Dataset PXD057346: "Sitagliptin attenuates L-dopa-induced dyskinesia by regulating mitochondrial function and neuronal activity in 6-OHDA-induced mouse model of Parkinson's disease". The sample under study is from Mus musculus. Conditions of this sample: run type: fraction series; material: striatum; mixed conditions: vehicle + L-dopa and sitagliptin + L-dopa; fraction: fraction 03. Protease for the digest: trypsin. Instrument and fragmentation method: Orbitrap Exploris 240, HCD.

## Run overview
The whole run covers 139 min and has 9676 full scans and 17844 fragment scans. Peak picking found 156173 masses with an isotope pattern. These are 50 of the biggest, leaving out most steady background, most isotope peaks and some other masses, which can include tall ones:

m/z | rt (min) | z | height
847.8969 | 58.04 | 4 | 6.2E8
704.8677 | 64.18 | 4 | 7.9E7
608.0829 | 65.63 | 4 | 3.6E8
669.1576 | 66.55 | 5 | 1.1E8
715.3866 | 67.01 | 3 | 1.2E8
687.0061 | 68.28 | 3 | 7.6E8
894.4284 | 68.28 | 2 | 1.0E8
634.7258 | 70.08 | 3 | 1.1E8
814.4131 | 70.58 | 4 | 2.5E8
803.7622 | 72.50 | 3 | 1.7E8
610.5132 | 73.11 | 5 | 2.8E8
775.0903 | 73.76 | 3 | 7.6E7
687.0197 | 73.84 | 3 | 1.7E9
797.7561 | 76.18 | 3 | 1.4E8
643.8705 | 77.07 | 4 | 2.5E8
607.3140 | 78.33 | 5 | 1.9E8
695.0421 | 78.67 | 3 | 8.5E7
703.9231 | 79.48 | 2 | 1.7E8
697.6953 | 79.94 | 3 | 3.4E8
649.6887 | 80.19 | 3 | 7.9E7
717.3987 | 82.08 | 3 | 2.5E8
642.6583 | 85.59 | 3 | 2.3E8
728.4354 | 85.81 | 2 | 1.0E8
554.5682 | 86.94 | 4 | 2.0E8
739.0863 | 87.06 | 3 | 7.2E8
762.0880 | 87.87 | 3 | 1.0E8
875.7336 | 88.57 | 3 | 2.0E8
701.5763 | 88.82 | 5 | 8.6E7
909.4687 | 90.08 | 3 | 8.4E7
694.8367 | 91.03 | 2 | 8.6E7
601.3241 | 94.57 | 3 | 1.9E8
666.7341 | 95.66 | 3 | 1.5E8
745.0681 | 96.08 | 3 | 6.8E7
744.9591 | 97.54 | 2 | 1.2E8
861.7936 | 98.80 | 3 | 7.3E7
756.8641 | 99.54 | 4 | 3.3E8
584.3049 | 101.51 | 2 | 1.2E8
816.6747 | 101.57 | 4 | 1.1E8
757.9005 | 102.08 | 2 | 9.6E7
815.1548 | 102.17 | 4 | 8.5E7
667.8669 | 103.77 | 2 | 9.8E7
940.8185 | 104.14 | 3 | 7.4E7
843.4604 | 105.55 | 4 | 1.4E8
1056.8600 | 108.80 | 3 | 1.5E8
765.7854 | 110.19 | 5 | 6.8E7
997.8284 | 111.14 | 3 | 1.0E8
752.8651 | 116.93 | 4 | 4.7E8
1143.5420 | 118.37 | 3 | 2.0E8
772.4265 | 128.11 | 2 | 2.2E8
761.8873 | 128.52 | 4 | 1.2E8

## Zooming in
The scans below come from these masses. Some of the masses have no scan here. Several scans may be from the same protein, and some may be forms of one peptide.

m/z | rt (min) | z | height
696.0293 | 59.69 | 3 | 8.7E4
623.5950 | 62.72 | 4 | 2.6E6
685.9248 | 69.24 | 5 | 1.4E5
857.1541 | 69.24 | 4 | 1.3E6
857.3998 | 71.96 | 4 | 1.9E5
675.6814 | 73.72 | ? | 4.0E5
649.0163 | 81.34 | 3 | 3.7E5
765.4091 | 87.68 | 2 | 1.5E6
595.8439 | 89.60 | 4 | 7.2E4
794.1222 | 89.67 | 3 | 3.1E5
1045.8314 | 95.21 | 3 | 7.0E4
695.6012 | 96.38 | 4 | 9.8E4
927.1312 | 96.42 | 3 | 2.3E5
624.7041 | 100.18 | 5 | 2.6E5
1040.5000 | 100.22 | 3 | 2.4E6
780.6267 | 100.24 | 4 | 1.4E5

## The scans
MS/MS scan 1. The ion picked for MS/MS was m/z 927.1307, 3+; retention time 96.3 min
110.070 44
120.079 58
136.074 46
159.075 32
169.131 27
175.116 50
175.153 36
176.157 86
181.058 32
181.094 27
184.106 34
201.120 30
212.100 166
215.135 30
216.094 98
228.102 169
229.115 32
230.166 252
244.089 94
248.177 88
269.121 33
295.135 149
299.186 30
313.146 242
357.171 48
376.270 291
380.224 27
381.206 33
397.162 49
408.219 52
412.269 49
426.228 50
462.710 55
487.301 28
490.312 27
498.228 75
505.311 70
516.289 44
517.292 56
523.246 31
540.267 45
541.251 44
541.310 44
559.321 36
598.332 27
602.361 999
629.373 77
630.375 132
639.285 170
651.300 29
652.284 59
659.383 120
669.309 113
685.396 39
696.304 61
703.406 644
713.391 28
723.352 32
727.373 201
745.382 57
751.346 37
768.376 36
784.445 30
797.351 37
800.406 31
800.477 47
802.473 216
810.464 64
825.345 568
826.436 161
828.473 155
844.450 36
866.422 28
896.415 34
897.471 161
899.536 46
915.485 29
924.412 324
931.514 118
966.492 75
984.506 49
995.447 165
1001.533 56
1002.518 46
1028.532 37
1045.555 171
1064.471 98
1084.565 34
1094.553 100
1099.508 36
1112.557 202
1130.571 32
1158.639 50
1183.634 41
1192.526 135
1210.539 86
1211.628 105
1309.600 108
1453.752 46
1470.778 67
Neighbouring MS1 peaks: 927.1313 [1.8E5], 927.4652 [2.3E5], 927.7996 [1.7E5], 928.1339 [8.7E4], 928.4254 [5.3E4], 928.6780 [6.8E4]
Ions assigned: AS internal at 159.075 | PN-CO internal at 184.106 | VT internal at 201.120 | PN internal at 212.100 | TL internal at 215.135 | SQ internal at 216.094 | EV internal at 229.115 | whole tag at 230.166 | NE internal at 244.089 | PNT-H2O internal at 295.135 | PNT internal at 313.146 | LNE internal at 357.171 | y_1 at 376.270 | b_1 at 397.162 | b_2-H3PO4 at 412.269 | PNTL internal at 426.228 | y_2-H2O at 487.301 | y_2 at 505.311 | PNTLN internal at 540.267 | b_3-H3PO4 at 541.310 | b_4-H3PO4 at 598.332 | y_3 at 602.361 | b_3 at 639.285 | PNTLNE internal at 669.309 | y_4-H2O at 685.396 | b_4 at 696.304 | y_4 at 703.406 | b_5-H3PO4 at 727.373 | a_5 at 797.351 | y_5 at 802.473 | b_5 at 825.345 | b_6-H3PO4 at 826.436 | a_6 at 896.415 | b_7-H3PO4 at 897.471 | b_6 at 924.412 | y_6 at 931.514 | b_8-H3PO4 at 984.506 | b_7 at 995.447 | y_7-NH3 at 1028.532 | y_7 at 1045.555 | b_8-H2O at 1064.471 | b_9-H3PO4 at 1112.557 | y_8 at 1158.639 | b_9-H2O at 1192.526 | b_9 at 1210.539 | b_10-H3PO4 at 1211.628 | b_10 at 1309.600 | y_11-NH3 at 1453.752 | y_11 at 1470.778
Best match: [TMT6plex]-S[Phospho]LEGEVASQVPNTLNEVTPEK[TMT6plex], very high
From: Reticulon-3 (Rtn3, Q9ES97)

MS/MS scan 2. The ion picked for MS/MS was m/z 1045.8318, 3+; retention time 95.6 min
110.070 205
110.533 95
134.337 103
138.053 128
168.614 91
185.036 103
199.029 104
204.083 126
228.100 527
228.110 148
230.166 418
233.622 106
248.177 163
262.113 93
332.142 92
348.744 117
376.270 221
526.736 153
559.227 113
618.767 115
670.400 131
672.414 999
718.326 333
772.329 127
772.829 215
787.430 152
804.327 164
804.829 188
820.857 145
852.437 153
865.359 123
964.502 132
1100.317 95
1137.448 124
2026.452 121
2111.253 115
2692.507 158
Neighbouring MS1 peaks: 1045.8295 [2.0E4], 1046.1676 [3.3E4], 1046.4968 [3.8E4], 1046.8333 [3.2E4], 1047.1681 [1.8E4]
Ions assigned: immonium H at 110.070 | whole tag at 230.166 | y_1 at 376.270 | y_4 at 672.414 | b_4 at 718.326 | y_5 at 787.430 | b_11^2 at 804.327 | b_11^2 iso1 at 804.829 | b_5 at 865.359
Best match: [TMT6plex]-C[Carbamidomethyl]VNDM[Oxidation]HNFTNEILTWDLDPQAK[TMT6plex], low
From: Reticulon-3 (Rtn3, Q9ES97), if the peptide is right

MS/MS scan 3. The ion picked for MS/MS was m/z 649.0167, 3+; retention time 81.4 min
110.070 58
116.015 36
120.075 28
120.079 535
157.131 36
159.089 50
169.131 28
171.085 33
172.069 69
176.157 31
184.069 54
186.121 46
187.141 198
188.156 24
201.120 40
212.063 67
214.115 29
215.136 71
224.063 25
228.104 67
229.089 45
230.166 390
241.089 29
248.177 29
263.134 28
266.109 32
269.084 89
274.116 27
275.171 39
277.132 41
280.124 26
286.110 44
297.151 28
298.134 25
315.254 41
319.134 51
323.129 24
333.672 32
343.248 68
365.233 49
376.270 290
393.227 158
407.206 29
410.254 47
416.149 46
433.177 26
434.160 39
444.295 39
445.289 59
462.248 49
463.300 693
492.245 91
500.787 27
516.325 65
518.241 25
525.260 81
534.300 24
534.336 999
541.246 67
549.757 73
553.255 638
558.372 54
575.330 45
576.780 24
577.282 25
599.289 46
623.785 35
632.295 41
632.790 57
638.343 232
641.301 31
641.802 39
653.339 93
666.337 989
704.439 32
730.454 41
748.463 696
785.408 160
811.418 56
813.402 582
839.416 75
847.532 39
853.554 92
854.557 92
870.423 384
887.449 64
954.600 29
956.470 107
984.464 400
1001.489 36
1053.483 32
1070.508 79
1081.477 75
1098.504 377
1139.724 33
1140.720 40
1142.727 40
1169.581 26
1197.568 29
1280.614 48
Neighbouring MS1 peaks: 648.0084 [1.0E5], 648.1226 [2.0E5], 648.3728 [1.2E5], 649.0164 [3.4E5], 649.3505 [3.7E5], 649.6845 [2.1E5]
Ions assigned: immonium F at 120.079 | GN internal at 172.069 | NV-CO internal at 186.121 | TL-CO internal at 187.141 | VT internal at 201.120 | NV internal at 214.115 | TL internal at 215.136 | NN internal at 229.089 | whole tag at 230.166 | C[Carbamidomethyl]L internal at 274.116 | GNN internal at 286.110 | FGN internal at 319.134 | a_1 at 365.233 | y_1 at 376.270 | b_1 at 393.227 | FGNN internal at 433.177 | y_2-H2O at 445.289 | y_2 at 463.300 | y_3-H2O at 516.325 | a_2 at 525.260 | y_3 at 534.336 | b_2 at 553.255 | a_3 at 638.343 | b_3 at 666.337 | y_5-H2O at 730.454 | y_5 at 748.463 | a_4 at 785.408 | b_4 at 813.402 | y_6 at 847.532 | b_5 at 870.423 | a_6 at 956.470 | b_6 at 984.464 | a_7 at 1070.508 | b_7-NH3 at 1081.477 | b_7 at 1098.504 | a_8 at 1169.581 | b_8 at 1197.568 | b_9-H2O at 1280.614
Best match: [TMT6plex]-YC[Carbamidomethyl]LFGNNVTLASK[TMT6plex], very high
From: Guanylate cyclase soluble subunit alpha-2 (Gucy1a2, F8VQK3)

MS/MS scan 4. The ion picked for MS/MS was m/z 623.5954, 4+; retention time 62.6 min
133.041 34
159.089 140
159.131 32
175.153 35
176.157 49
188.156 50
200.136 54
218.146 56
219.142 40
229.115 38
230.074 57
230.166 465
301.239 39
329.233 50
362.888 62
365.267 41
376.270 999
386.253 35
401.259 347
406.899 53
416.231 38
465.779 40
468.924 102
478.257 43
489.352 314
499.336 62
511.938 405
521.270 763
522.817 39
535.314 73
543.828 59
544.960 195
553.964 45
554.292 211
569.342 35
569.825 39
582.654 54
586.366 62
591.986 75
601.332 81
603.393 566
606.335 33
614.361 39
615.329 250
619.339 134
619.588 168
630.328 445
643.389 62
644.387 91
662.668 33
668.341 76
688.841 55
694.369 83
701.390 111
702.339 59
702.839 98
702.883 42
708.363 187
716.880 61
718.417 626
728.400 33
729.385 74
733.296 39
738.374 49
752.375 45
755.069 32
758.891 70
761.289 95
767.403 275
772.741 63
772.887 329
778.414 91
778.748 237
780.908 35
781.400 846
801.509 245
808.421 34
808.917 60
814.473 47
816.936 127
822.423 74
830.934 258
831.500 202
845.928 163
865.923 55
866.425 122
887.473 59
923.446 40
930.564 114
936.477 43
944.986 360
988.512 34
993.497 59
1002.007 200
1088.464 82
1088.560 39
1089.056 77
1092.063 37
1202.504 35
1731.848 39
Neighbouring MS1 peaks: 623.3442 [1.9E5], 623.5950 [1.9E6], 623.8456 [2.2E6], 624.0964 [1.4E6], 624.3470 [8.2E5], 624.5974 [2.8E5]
Ions assigned: immonium C(cam) at 133.041 | immonium W at 159.089 | EV internal at 229.115 | DN internal at 230.074 | whole tag at 230.166 | a_1 at 301.239 | b_1 at 329.233 | b_5^3 at 362.888 | y_1 at 376.270 | b_3^2 at 401.259 | b_6^3 at 416.231 | b_4^2 at 465.779 | b_7^3 at 478.257 | y_2 at 489.352 | b_8^3 at 521.270 | b_5-NH3^2 at 535.314 | b_5^2 at 543.828 | b_9^3 at 554.292 | y_3-NH3 at 586.366 | b_10^3 at 591.986 | y_3 at 603.393 | b_6-NH3^2 at 615.329 | precursor-NH3^4 at 619.339 | precursor-NH3^4 iso1 at 619.588 | b_11^3 at 630.328 | b_12^3 at 668.341 | y_4-NH3 at 701.390 | b_7-NH3^2 at 708.363 | b_7^2 at 716.880 | y_4 at 718.417 | b_8-NH3^2 at 772.887 | b_8^2 at 781.400 | b_3 at 801.509 | y_5-NH3 at 814.473 | b_9-NH3^2 at 822.423 | b_9^2 at 830.934 | y_5 at 831.500 | y_11^2 at 845.928 | b_10^2 at 887.473 | b_11-NH3^2 at 936.477 | b_11^2 at 944.986 | b_12-NH3^2 at 993.497 | b_12^2 at 1002.007
Best match: [TMT6plex]-VK[TMT6plex]DERC[Carbamidomethyl]WEVIDNIK[TMT6plex], very high
From: FSD1-like protein (Fsd1l, Q8BYN5)

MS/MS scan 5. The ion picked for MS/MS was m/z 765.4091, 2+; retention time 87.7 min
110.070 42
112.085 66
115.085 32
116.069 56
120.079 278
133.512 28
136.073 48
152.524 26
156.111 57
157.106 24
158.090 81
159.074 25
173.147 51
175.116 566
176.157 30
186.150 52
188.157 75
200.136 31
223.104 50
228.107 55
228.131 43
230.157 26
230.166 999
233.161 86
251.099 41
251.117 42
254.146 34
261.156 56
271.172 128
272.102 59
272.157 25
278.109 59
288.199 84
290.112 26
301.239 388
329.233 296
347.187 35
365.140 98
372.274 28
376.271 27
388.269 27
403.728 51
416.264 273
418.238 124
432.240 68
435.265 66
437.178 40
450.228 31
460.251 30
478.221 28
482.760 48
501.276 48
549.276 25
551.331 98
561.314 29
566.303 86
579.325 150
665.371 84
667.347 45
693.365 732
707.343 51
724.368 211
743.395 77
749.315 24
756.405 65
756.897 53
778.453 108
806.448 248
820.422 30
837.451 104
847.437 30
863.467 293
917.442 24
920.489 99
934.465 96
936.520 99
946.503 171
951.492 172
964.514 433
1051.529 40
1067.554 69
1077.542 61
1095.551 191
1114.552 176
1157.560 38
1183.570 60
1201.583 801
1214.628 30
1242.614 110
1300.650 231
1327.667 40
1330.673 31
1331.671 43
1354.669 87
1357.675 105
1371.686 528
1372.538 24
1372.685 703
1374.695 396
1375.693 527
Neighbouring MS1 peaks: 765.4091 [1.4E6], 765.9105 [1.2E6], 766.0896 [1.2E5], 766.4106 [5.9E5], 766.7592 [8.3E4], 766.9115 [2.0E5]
Ions assigned: immonium R-NH3 at 112.085 | immonium F at 120.079 | immonium Y at 136.073 | y_1-H2O at 157.106 | y_1-NH3 at 158.090 | GT internal at 159.074 | y_1 at 175.116 | NI-CO internal at 200.136 | SY-CO internal at 223.104 | NI internal at 228.131 | whole tag at 230.166 | FL-CO internal at 233.161 | SY internal at 251.099 | IGT-H2O internal at 254.146 | FL internal at 261.156 | y_2-NH3 at 271.172 | GTM-H2O internal at 272.102 | IGT internal at 272.157 | YN internal at 278.109 | y_2 at 288.199 | GTM internal at 290.112 | a_1 at 301.239 | b_1 at 329.233 | SYN internal at 365.140 | a_2 at 388.269 | b_2 at 416.264 | y_3-NH3 at 418.238 | y_3 at 435.265 | GTMF internal at 437.178 | SYNI internal at 478.221 | y_4-NH3 at 549.276 | a_3 at 551.331 | b_3-H2O at 561.314 | y_4 at 566.303 | b_3 at 579.325 | a_4 at 665.371 | y_5 at 667.347 | b_4 at 693.365 | y_6-NH3 at 707.343 | y_6 at 724.368 | precursor-H2O^2 at 756.405 | precursor-NH3^2 at 756.897 | a_5 at 778.453 | b_5 at 806.448 | y_7-NH3 at 820.422 | y_7 at 837.451 | b_6 at 863.467 | y_8-NH3 at 934.465 | a_7 at 936.520 | b_7-H2O at 946.503 | y_8 at 951.492 | b_7 at 964.514 | a_8 at 1067.554 | b_8-H2O at 1077.542 | b_8 at 1095.551 | y_9 at 1114.552 | y_10-H2O at 1183.570 | y_10 at 1201.583 | a_9 at 1214.628 | b_9 at 1242.614
Best match: [TMT6plex]-VSYNIGTMFLR, very high
From: Guanylate cyclase soluble subunit alpha-2 (Gucy1a2, F8VQK3)

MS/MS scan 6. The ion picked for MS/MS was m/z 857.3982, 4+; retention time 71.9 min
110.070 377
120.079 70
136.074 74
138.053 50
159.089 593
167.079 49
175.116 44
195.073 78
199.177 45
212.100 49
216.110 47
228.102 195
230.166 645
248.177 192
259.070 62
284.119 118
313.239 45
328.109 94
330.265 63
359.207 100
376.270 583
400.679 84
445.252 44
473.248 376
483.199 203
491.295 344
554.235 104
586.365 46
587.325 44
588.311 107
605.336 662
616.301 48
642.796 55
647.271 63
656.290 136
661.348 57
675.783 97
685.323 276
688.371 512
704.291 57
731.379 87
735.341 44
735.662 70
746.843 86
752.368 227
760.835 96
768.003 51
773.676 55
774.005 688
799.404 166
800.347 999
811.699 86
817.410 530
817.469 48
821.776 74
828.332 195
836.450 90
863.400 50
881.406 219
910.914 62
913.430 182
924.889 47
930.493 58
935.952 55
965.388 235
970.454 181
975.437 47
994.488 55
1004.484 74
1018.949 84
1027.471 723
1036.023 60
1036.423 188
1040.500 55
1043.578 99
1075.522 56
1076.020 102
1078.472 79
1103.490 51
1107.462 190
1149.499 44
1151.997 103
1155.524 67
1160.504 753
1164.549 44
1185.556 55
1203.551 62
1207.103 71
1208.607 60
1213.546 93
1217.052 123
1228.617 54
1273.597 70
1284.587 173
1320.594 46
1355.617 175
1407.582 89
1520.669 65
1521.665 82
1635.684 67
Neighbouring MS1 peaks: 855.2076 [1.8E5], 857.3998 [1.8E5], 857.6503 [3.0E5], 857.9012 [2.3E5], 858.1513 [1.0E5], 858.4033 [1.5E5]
Ions assigned: immonium H at 110.070 | immonium W at 159.089 | NP internal at 212.100 | whole tag at 230.166 | PAD internal at 284.119 | PN[Deamidated]D internal at 328.109 | b_1 at 359.207 | y_1 at 376.270 | a_2 at 445.252 | b_2 at 473.248 | y_2 at 491.295 | y_3-H2O at 587.325 | y_3-NH3 at 588.311 | y_3 at 605.336 | b_4 at 685.323 | y_4-CH4SO at 688.371 | y_4-NH3 at 735.341 | b_19^3 at 735.662 | b_12^2 at 746.843 | y_4 at 752.368 | b_20^3 at 774.005 | b_5 at 800.347 | b_21^3 at 811.699 | y_5-CH4SO at 817.410 | y_5-H2O at 863.400 | y_5 at 881.406 | b_15^2 at 910.914 | b_6 at 913.430 | y_6-CH4SO at 930.493 | b_7 at 970.454 | b_16^2 at 975.437 | y_6 at 994.488 | b_17^2 at 1018.949 | b_8 at 1027.471 | y_7-CH4SO at 1043.578 | b_20-NH3^2 at 1151.997 | b_20^2 at 1160.504 | a_9 at 1185.556 | b_9 at 1213.546 | b_21^2 at 1217.052 | b_22^2 at 1273.597 | b_10 at 1284.587 | b_11 at 1355.617
Best match: [TMT6plex]-ENPN[Deamidated]DLGGWAAHGDRESPADLLEM[Oxidation]NDK[TMT6plex], high
From: Reticulon-3 (Rtn3, Q9ES97)

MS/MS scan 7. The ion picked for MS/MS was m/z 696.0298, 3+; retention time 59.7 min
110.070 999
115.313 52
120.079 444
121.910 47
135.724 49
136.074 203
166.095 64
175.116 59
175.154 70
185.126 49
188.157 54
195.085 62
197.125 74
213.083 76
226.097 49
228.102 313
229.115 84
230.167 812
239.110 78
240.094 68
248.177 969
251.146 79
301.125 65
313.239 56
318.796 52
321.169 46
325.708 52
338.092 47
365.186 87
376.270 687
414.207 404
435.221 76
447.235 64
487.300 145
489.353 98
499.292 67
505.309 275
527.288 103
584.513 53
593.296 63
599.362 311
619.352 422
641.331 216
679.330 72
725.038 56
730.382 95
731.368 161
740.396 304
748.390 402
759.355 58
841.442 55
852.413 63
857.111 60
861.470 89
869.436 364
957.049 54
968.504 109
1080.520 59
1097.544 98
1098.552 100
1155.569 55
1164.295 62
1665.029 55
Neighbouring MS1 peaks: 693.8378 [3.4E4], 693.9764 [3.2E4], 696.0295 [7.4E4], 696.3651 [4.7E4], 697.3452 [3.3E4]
Ions assigned: immonium H at 110.070 | immonium Y at 136.074 | VE internal at 229.115 | whole tag at 230.167 | HL internal at 251.146 | YH internal at 301.125 | b_5^2 at 321.169 | HLN internal at 365.186 | y_1 at 376.270 | b_3 at 414.207 | b_7^2 at 435.221 | y_2-H2O at 487.300 | a_4 at 499.292 | y_2 at 505.309 | b_4 at 527.288 | y_3 at 619.352 | b_5 at 641.331 | y_4-H2O at 730.382 | y_4-NH3 at 731.368 | b_6 at 740.396 | y_4 at 748.390 | a_7 at 841.442 | b_7-NH3 at 852.413 | y_5 at 861.470 | b_7 at 869.436 | b_8 at 968.504 | b_9-NH3 at 1080.520 | b_9 at 1097.544 | b_9 iso1 at 1098.552
Best match: IYHLNVEVEQIENEK[TMT6plex], very high
From: Guanylate cyclase soluble subunit alpha-2 (Gucy1a2, F8VQK3)

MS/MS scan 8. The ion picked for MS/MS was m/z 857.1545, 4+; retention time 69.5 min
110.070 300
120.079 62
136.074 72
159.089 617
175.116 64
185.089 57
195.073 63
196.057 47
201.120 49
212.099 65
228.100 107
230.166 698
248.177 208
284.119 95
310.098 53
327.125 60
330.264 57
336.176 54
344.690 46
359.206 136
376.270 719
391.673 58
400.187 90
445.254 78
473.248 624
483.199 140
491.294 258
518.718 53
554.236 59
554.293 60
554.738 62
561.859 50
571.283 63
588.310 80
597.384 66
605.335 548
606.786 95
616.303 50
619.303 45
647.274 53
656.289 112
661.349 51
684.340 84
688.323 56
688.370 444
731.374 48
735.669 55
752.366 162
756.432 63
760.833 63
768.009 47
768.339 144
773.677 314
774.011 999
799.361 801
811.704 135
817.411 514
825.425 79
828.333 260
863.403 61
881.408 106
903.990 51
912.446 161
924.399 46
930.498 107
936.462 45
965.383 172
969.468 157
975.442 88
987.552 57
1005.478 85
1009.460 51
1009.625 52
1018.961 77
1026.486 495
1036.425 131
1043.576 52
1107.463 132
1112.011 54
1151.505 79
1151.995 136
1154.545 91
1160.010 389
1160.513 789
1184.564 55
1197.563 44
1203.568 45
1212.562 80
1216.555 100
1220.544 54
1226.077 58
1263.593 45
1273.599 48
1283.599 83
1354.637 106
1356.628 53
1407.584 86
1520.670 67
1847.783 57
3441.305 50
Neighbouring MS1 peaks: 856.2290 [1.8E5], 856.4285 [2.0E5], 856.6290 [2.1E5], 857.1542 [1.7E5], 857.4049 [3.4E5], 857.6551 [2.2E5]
Against scan 6, this peptide measures about 0.97 Da lighter. Recurring here: scan 6's b_1, b_2, y_1, y_2, y_3, y_4 and y_5. Shifted by that mass: scan 6's b_4 to 684.340, b_5 to 799.361, b_6 to 912.446, b_7 to 969.468, b_8 to 1026.486.
Ions assigned: immonium H at 110.070 | immonium W at 159.089 | whole tag at 230.166 | PAD internal at 284.119 | PND internal at 327.125 | b_1 at 359.206 | y_1 at 376.270 | a_2 at 445.254 | b_2 at 473.248 | y_2 at 491.294 | y_7^2 at 554.293 | y_3-NH3 at 588.310 | y_3 at 605.335 | b_4 at 684.340 | y_4-CH4SO at 688.370 | y_4 at 752.366 | b_20^3 at 773.677 | b_5 at 799.361 | y_5-CH4SO at 817.411 | y_5-H2O at 863.403 | y_5 at 881.408 | b_6 at 912.446 | y_6-CH4SO at 930.498 | b_7 at 969.468 | b_8-NH3 at 1009.460 | b_8 at 1026.486 | y_7-CH4SO at 1043.576 | b_20-NH3^2 at 1151.505 | b_20^2 at 1160.010 | b_20^2 iso1 at 1160.513 | a_9 at 1184.564 | b_9 at 1212.562 | b_21^2 at 1216.555 | y_20-NH3^2 at 1220.544 | b_10 at 1283.599 | b_11 at 1354.637
Best match: [TMT6plex]-ENPNDLGGWAAHGDRESPADLLEM[Oxidation]NDK[TMT6plex], very high
From: Reticulon-3 (Rtn3, Q9ES97)

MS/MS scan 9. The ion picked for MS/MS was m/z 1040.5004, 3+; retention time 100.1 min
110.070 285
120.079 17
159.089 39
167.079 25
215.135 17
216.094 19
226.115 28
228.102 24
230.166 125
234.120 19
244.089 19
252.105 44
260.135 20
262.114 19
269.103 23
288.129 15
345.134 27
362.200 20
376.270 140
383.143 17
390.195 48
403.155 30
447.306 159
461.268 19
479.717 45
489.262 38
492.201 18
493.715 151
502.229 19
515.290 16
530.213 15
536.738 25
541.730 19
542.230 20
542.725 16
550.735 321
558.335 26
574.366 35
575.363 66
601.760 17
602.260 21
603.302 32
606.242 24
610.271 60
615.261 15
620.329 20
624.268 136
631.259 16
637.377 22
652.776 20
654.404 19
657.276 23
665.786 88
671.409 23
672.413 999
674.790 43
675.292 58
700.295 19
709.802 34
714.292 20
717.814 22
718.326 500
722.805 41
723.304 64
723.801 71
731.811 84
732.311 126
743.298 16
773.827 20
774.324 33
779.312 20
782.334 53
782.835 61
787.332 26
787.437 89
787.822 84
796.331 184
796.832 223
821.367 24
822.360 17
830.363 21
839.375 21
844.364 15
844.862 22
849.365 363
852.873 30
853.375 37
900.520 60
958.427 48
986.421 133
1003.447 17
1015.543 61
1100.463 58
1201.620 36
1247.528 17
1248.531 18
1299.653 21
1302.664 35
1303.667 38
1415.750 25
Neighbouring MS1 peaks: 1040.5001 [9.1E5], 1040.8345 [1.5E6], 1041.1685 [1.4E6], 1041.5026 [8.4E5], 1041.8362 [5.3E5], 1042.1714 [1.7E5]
Ions assigned: immonium H at 110.070 | immonium F at 120.079 | immonium W at 159.089 | LT internal at 215.135 | TN internal at 216.094 | PQ internal at 226.115 | whole tag at 230.166 | NF-CO internal at 234.120 | NE internal at 244.089 | HN internal at 252.105 | TW-CO internal at 260.135 | NF internal at 262.114 | MH internal at 269.103 | TW internal at 288.129 | TNE internal at 345.134 | a_1 at 362.200 | y_1 at 376.270 | MHN internal at 383.143 | b_1 at 390.195 | TWD internal at 403.155 | y_2 at 447.306 | a_2 at 461.268 | b_2 at 489.262 | FTNE internal at 492.201 | b_6^2 at 493.715 | MHNF internal at 530.213 | b_7-H2O^2 at 541.730 | b_7-H2O^2 iso1 at 542.230 | b_7^2 at 550.735 | y_3-NH3 at 558.335 | y_3 at 575.363 | b_3 at 603.302 | b_8-H2O^2 at 615.261 | b_8^2 at 624.268 | y_4-H2O at 654.404 | b_9-H2O^2 at 665.786 | y_4 at 672.413 | b_9^2 at 674.790 | b_9^2 iso1 at 675.292 | b_4 at 718.326 | b_10-H2O^2 at 722.805 | b_10-NH3^2 at 723.304 | b_10-NH3^2 iso1 at 723.801 | b_10^2 at 731.811 | b_10^2 iso1 at 732.311 | b_11-H2O^2 at 787.332 | y_5 at 787.437 | b_11-NH3^2 at 787.822 | b_11^2 at 796.331 | b_11^2 iso1 at 796.832 | a_5 at 821.367 | b_12-NH3^2 at 844.364 | b_12-NH3^2 iso1 at 844.862 | b_5 at 849.365 | b_12^2 at 852.873 | b_12^2 iso1 at 853.375 | y_6 at 900.520 | a_6 at 958.427 | b_6 at 986.421 | y_7 at 1015.543 | b_7 at 1100.463 | y_8 at 1201.620 | b_8 at 1247.528 | b_8 iso1 at 1248.531 | y_9 at 1302.664 | y_9 iso1 at 1303.667 | y_10 at 1415.750
Best match: [TMT6plex]-C[Carbamidomethyl]VNDMHNFTNEILTWDLDPQAK[TMT6plex], very high
From: Reticulon-3 (Rtn3, Q9ES97)

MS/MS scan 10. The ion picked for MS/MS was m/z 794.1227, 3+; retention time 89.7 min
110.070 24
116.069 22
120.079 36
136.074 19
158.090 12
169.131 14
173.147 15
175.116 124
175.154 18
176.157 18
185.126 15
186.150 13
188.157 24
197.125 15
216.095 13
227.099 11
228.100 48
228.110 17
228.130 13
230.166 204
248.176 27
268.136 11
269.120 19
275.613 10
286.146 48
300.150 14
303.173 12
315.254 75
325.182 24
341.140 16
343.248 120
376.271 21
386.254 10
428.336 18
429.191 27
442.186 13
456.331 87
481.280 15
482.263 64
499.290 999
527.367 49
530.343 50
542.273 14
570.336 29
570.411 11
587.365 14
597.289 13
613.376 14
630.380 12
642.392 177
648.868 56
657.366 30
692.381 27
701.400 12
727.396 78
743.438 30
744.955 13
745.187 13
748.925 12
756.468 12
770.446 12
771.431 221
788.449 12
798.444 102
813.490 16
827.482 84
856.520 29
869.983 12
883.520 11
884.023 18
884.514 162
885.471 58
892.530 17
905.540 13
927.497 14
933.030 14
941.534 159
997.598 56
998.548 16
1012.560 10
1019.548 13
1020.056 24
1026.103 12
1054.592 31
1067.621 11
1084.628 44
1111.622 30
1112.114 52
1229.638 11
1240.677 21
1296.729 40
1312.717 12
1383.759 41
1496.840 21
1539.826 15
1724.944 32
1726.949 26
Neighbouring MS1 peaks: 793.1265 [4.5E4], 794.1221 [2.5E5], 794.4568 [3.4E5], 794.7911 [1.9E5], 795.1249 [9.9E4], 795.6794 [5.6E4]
Ions assigned: y_1-NH3 at 158.090 | PV-CO internal at 169.131 | y_1 at 175.116 | LA internal at 185.126 | PV internal at 197.125 | VQ internal at 228.130 | whole tag at 230.166 | y_2-NH3 at 286.146 | LAD internal at 300.150 | y_2 at 303.173 | a_1 at 315.254 | PVQ internal at 325.182 | b_1 at 343.248 | a_2 at 428.336 | LADE internal at 429.191 | b_2 at 456.331 | y_4-H2O at 481.280 | y_4-NH3 at 482.263 | y_4 at 499.290 | b_3 at 527.367 | PK[TMT6plex]D internal at 570.336 | y_5-NH3 at 597.289 | b_4 at 642.392 | y_9^2 at 648.868 | SPK[TMT6plex]D internal at 657.366 | y_10^2 at 692.381 | y_6 at 727.396 | a_5 at 743.438 | y_11^2 at 748.925 | b_5 at 771.431 | precursor-NH3^3 at 788.449 | PK[TMT6plex]DID internal at 798.444 | b_11^2 at 827.482 | a_6 at 856.520 | y_13^2 at 869.983 | b_12^2 at 884.023 | b_6 at 884.514 | y_14^2 at 927.497 | b_13-NH3^2 at 933.030 | b_13^2 at 941.534 | b_7 at 997.598 | y_16^2 at 1019.548 | y_16^2 iso1 at 1020.056 | b_8 at 1084.628 | y_9 at 1296.729 | y_10 at 1383.759 | y_11 at 1496.840
Best match: [TMT6plex]-LLADELISPK[TMT6plex]DIDPVQR, very high
From: Phosphorylase b kinase regulatory subunit beta (Phkb, Q7TSH2)

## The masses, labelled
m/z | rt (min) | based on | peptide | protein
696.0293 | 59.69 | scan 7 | IYHLNVEVEQIENEK[TMT6plex] | Gucy1a2
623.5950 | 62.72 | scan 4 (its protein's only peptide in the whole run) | [TMT6plex]-VK[TMT6plex]DERC[Carbamidomethyl]WEVIDNIK[TMT6plex] | Fsd1l (rests on one peptide)
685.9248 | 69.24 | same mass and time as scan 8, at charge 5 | [TMT6plex]-ENPNDLGGWAAHGDRESPADLLEM[Oxidation]NDK[TMT6plex] | Rtn3
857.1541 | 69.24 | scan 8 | [TMT6plex]-ENPNDLGGWAAHGDRESPADLLEM[Oxidation]NDK[TMT6plex] | Rtn3
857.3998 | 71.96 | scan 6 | [TMT6plex]-ENPN[Deamidated]DLGGWAAHGDRESPADLLEM[Oxidation]NDK[TMT6plex] | Rtn3
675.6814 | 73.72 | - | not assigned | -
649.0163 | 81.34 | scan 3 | [TMT6plex]-YC[Carbamidomethyl]LFGNNVTLASK[TMT6plex] | Gucy1a2
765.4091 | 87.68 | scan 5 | [TMT6plex]-VSYNIGTMFLR | Gucy1a2
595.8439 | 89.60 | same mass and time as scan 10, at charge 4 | [TMT6plex]-LLADELISPK[TMT6plex]DIDPVQR | Phkb
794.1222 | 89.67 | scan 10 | [TMT6plex]-LLADELISPK[TMT6plex]DIDPVQR | Phkb
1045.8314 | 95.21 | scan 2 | [TMT6plex]-C[Carbamidomethyl]VNDM[Oxidation]HNFTNEILTWDLDPQAK[TMT6plex] (uncertain) | Rtn3, if the peptide is right
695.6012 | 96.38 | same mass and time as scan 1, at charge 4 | [TMT6plex]-S[Phospho]LEGEVASQVPNTLNEVTPEK[TMT6plex] | Rtn3
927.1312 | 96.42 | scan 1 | [TMT6plex]-S[Phospho]LEGEVASQVPNTLNEVTPEK[TMT6plex] | Rtn3
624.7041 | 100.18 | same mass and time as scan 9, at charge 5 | [TMT6plex]-C[Carbamidomethyl]VNDMHNFTNEILTWDLDPQAK[TMT6plex] | Rtn3
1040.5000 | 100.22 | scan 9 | [TMT6plex]-C[Carbamidomethyl]VNDMHNFTNEILTWDLDPQAK[TMT6plex] | Rtn3
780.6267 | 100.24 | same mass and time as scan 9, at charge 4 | [TMT6plex]-C[Carbamidomethyl]VNDMHNFTNEILTWDLDPQAK[TMT6plex] | Rtn3

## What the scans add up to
- Scans 1, 6, 8 and 9: 3 peptides of Reticulon-3 (Rtn3, Q9ES97). These scans cover residues 254-280, 315-336 and 529-549 of its 964 residues. Scan 2 may belong here too.
- Scans 3, 5 and 7: 3 peptides of Guanylate cyclase soluble subunit alpha-2 (Gucy1a2, F8VQK3). These scans cover residues 259-273, 632-644 and 716-726 of its 730 residues.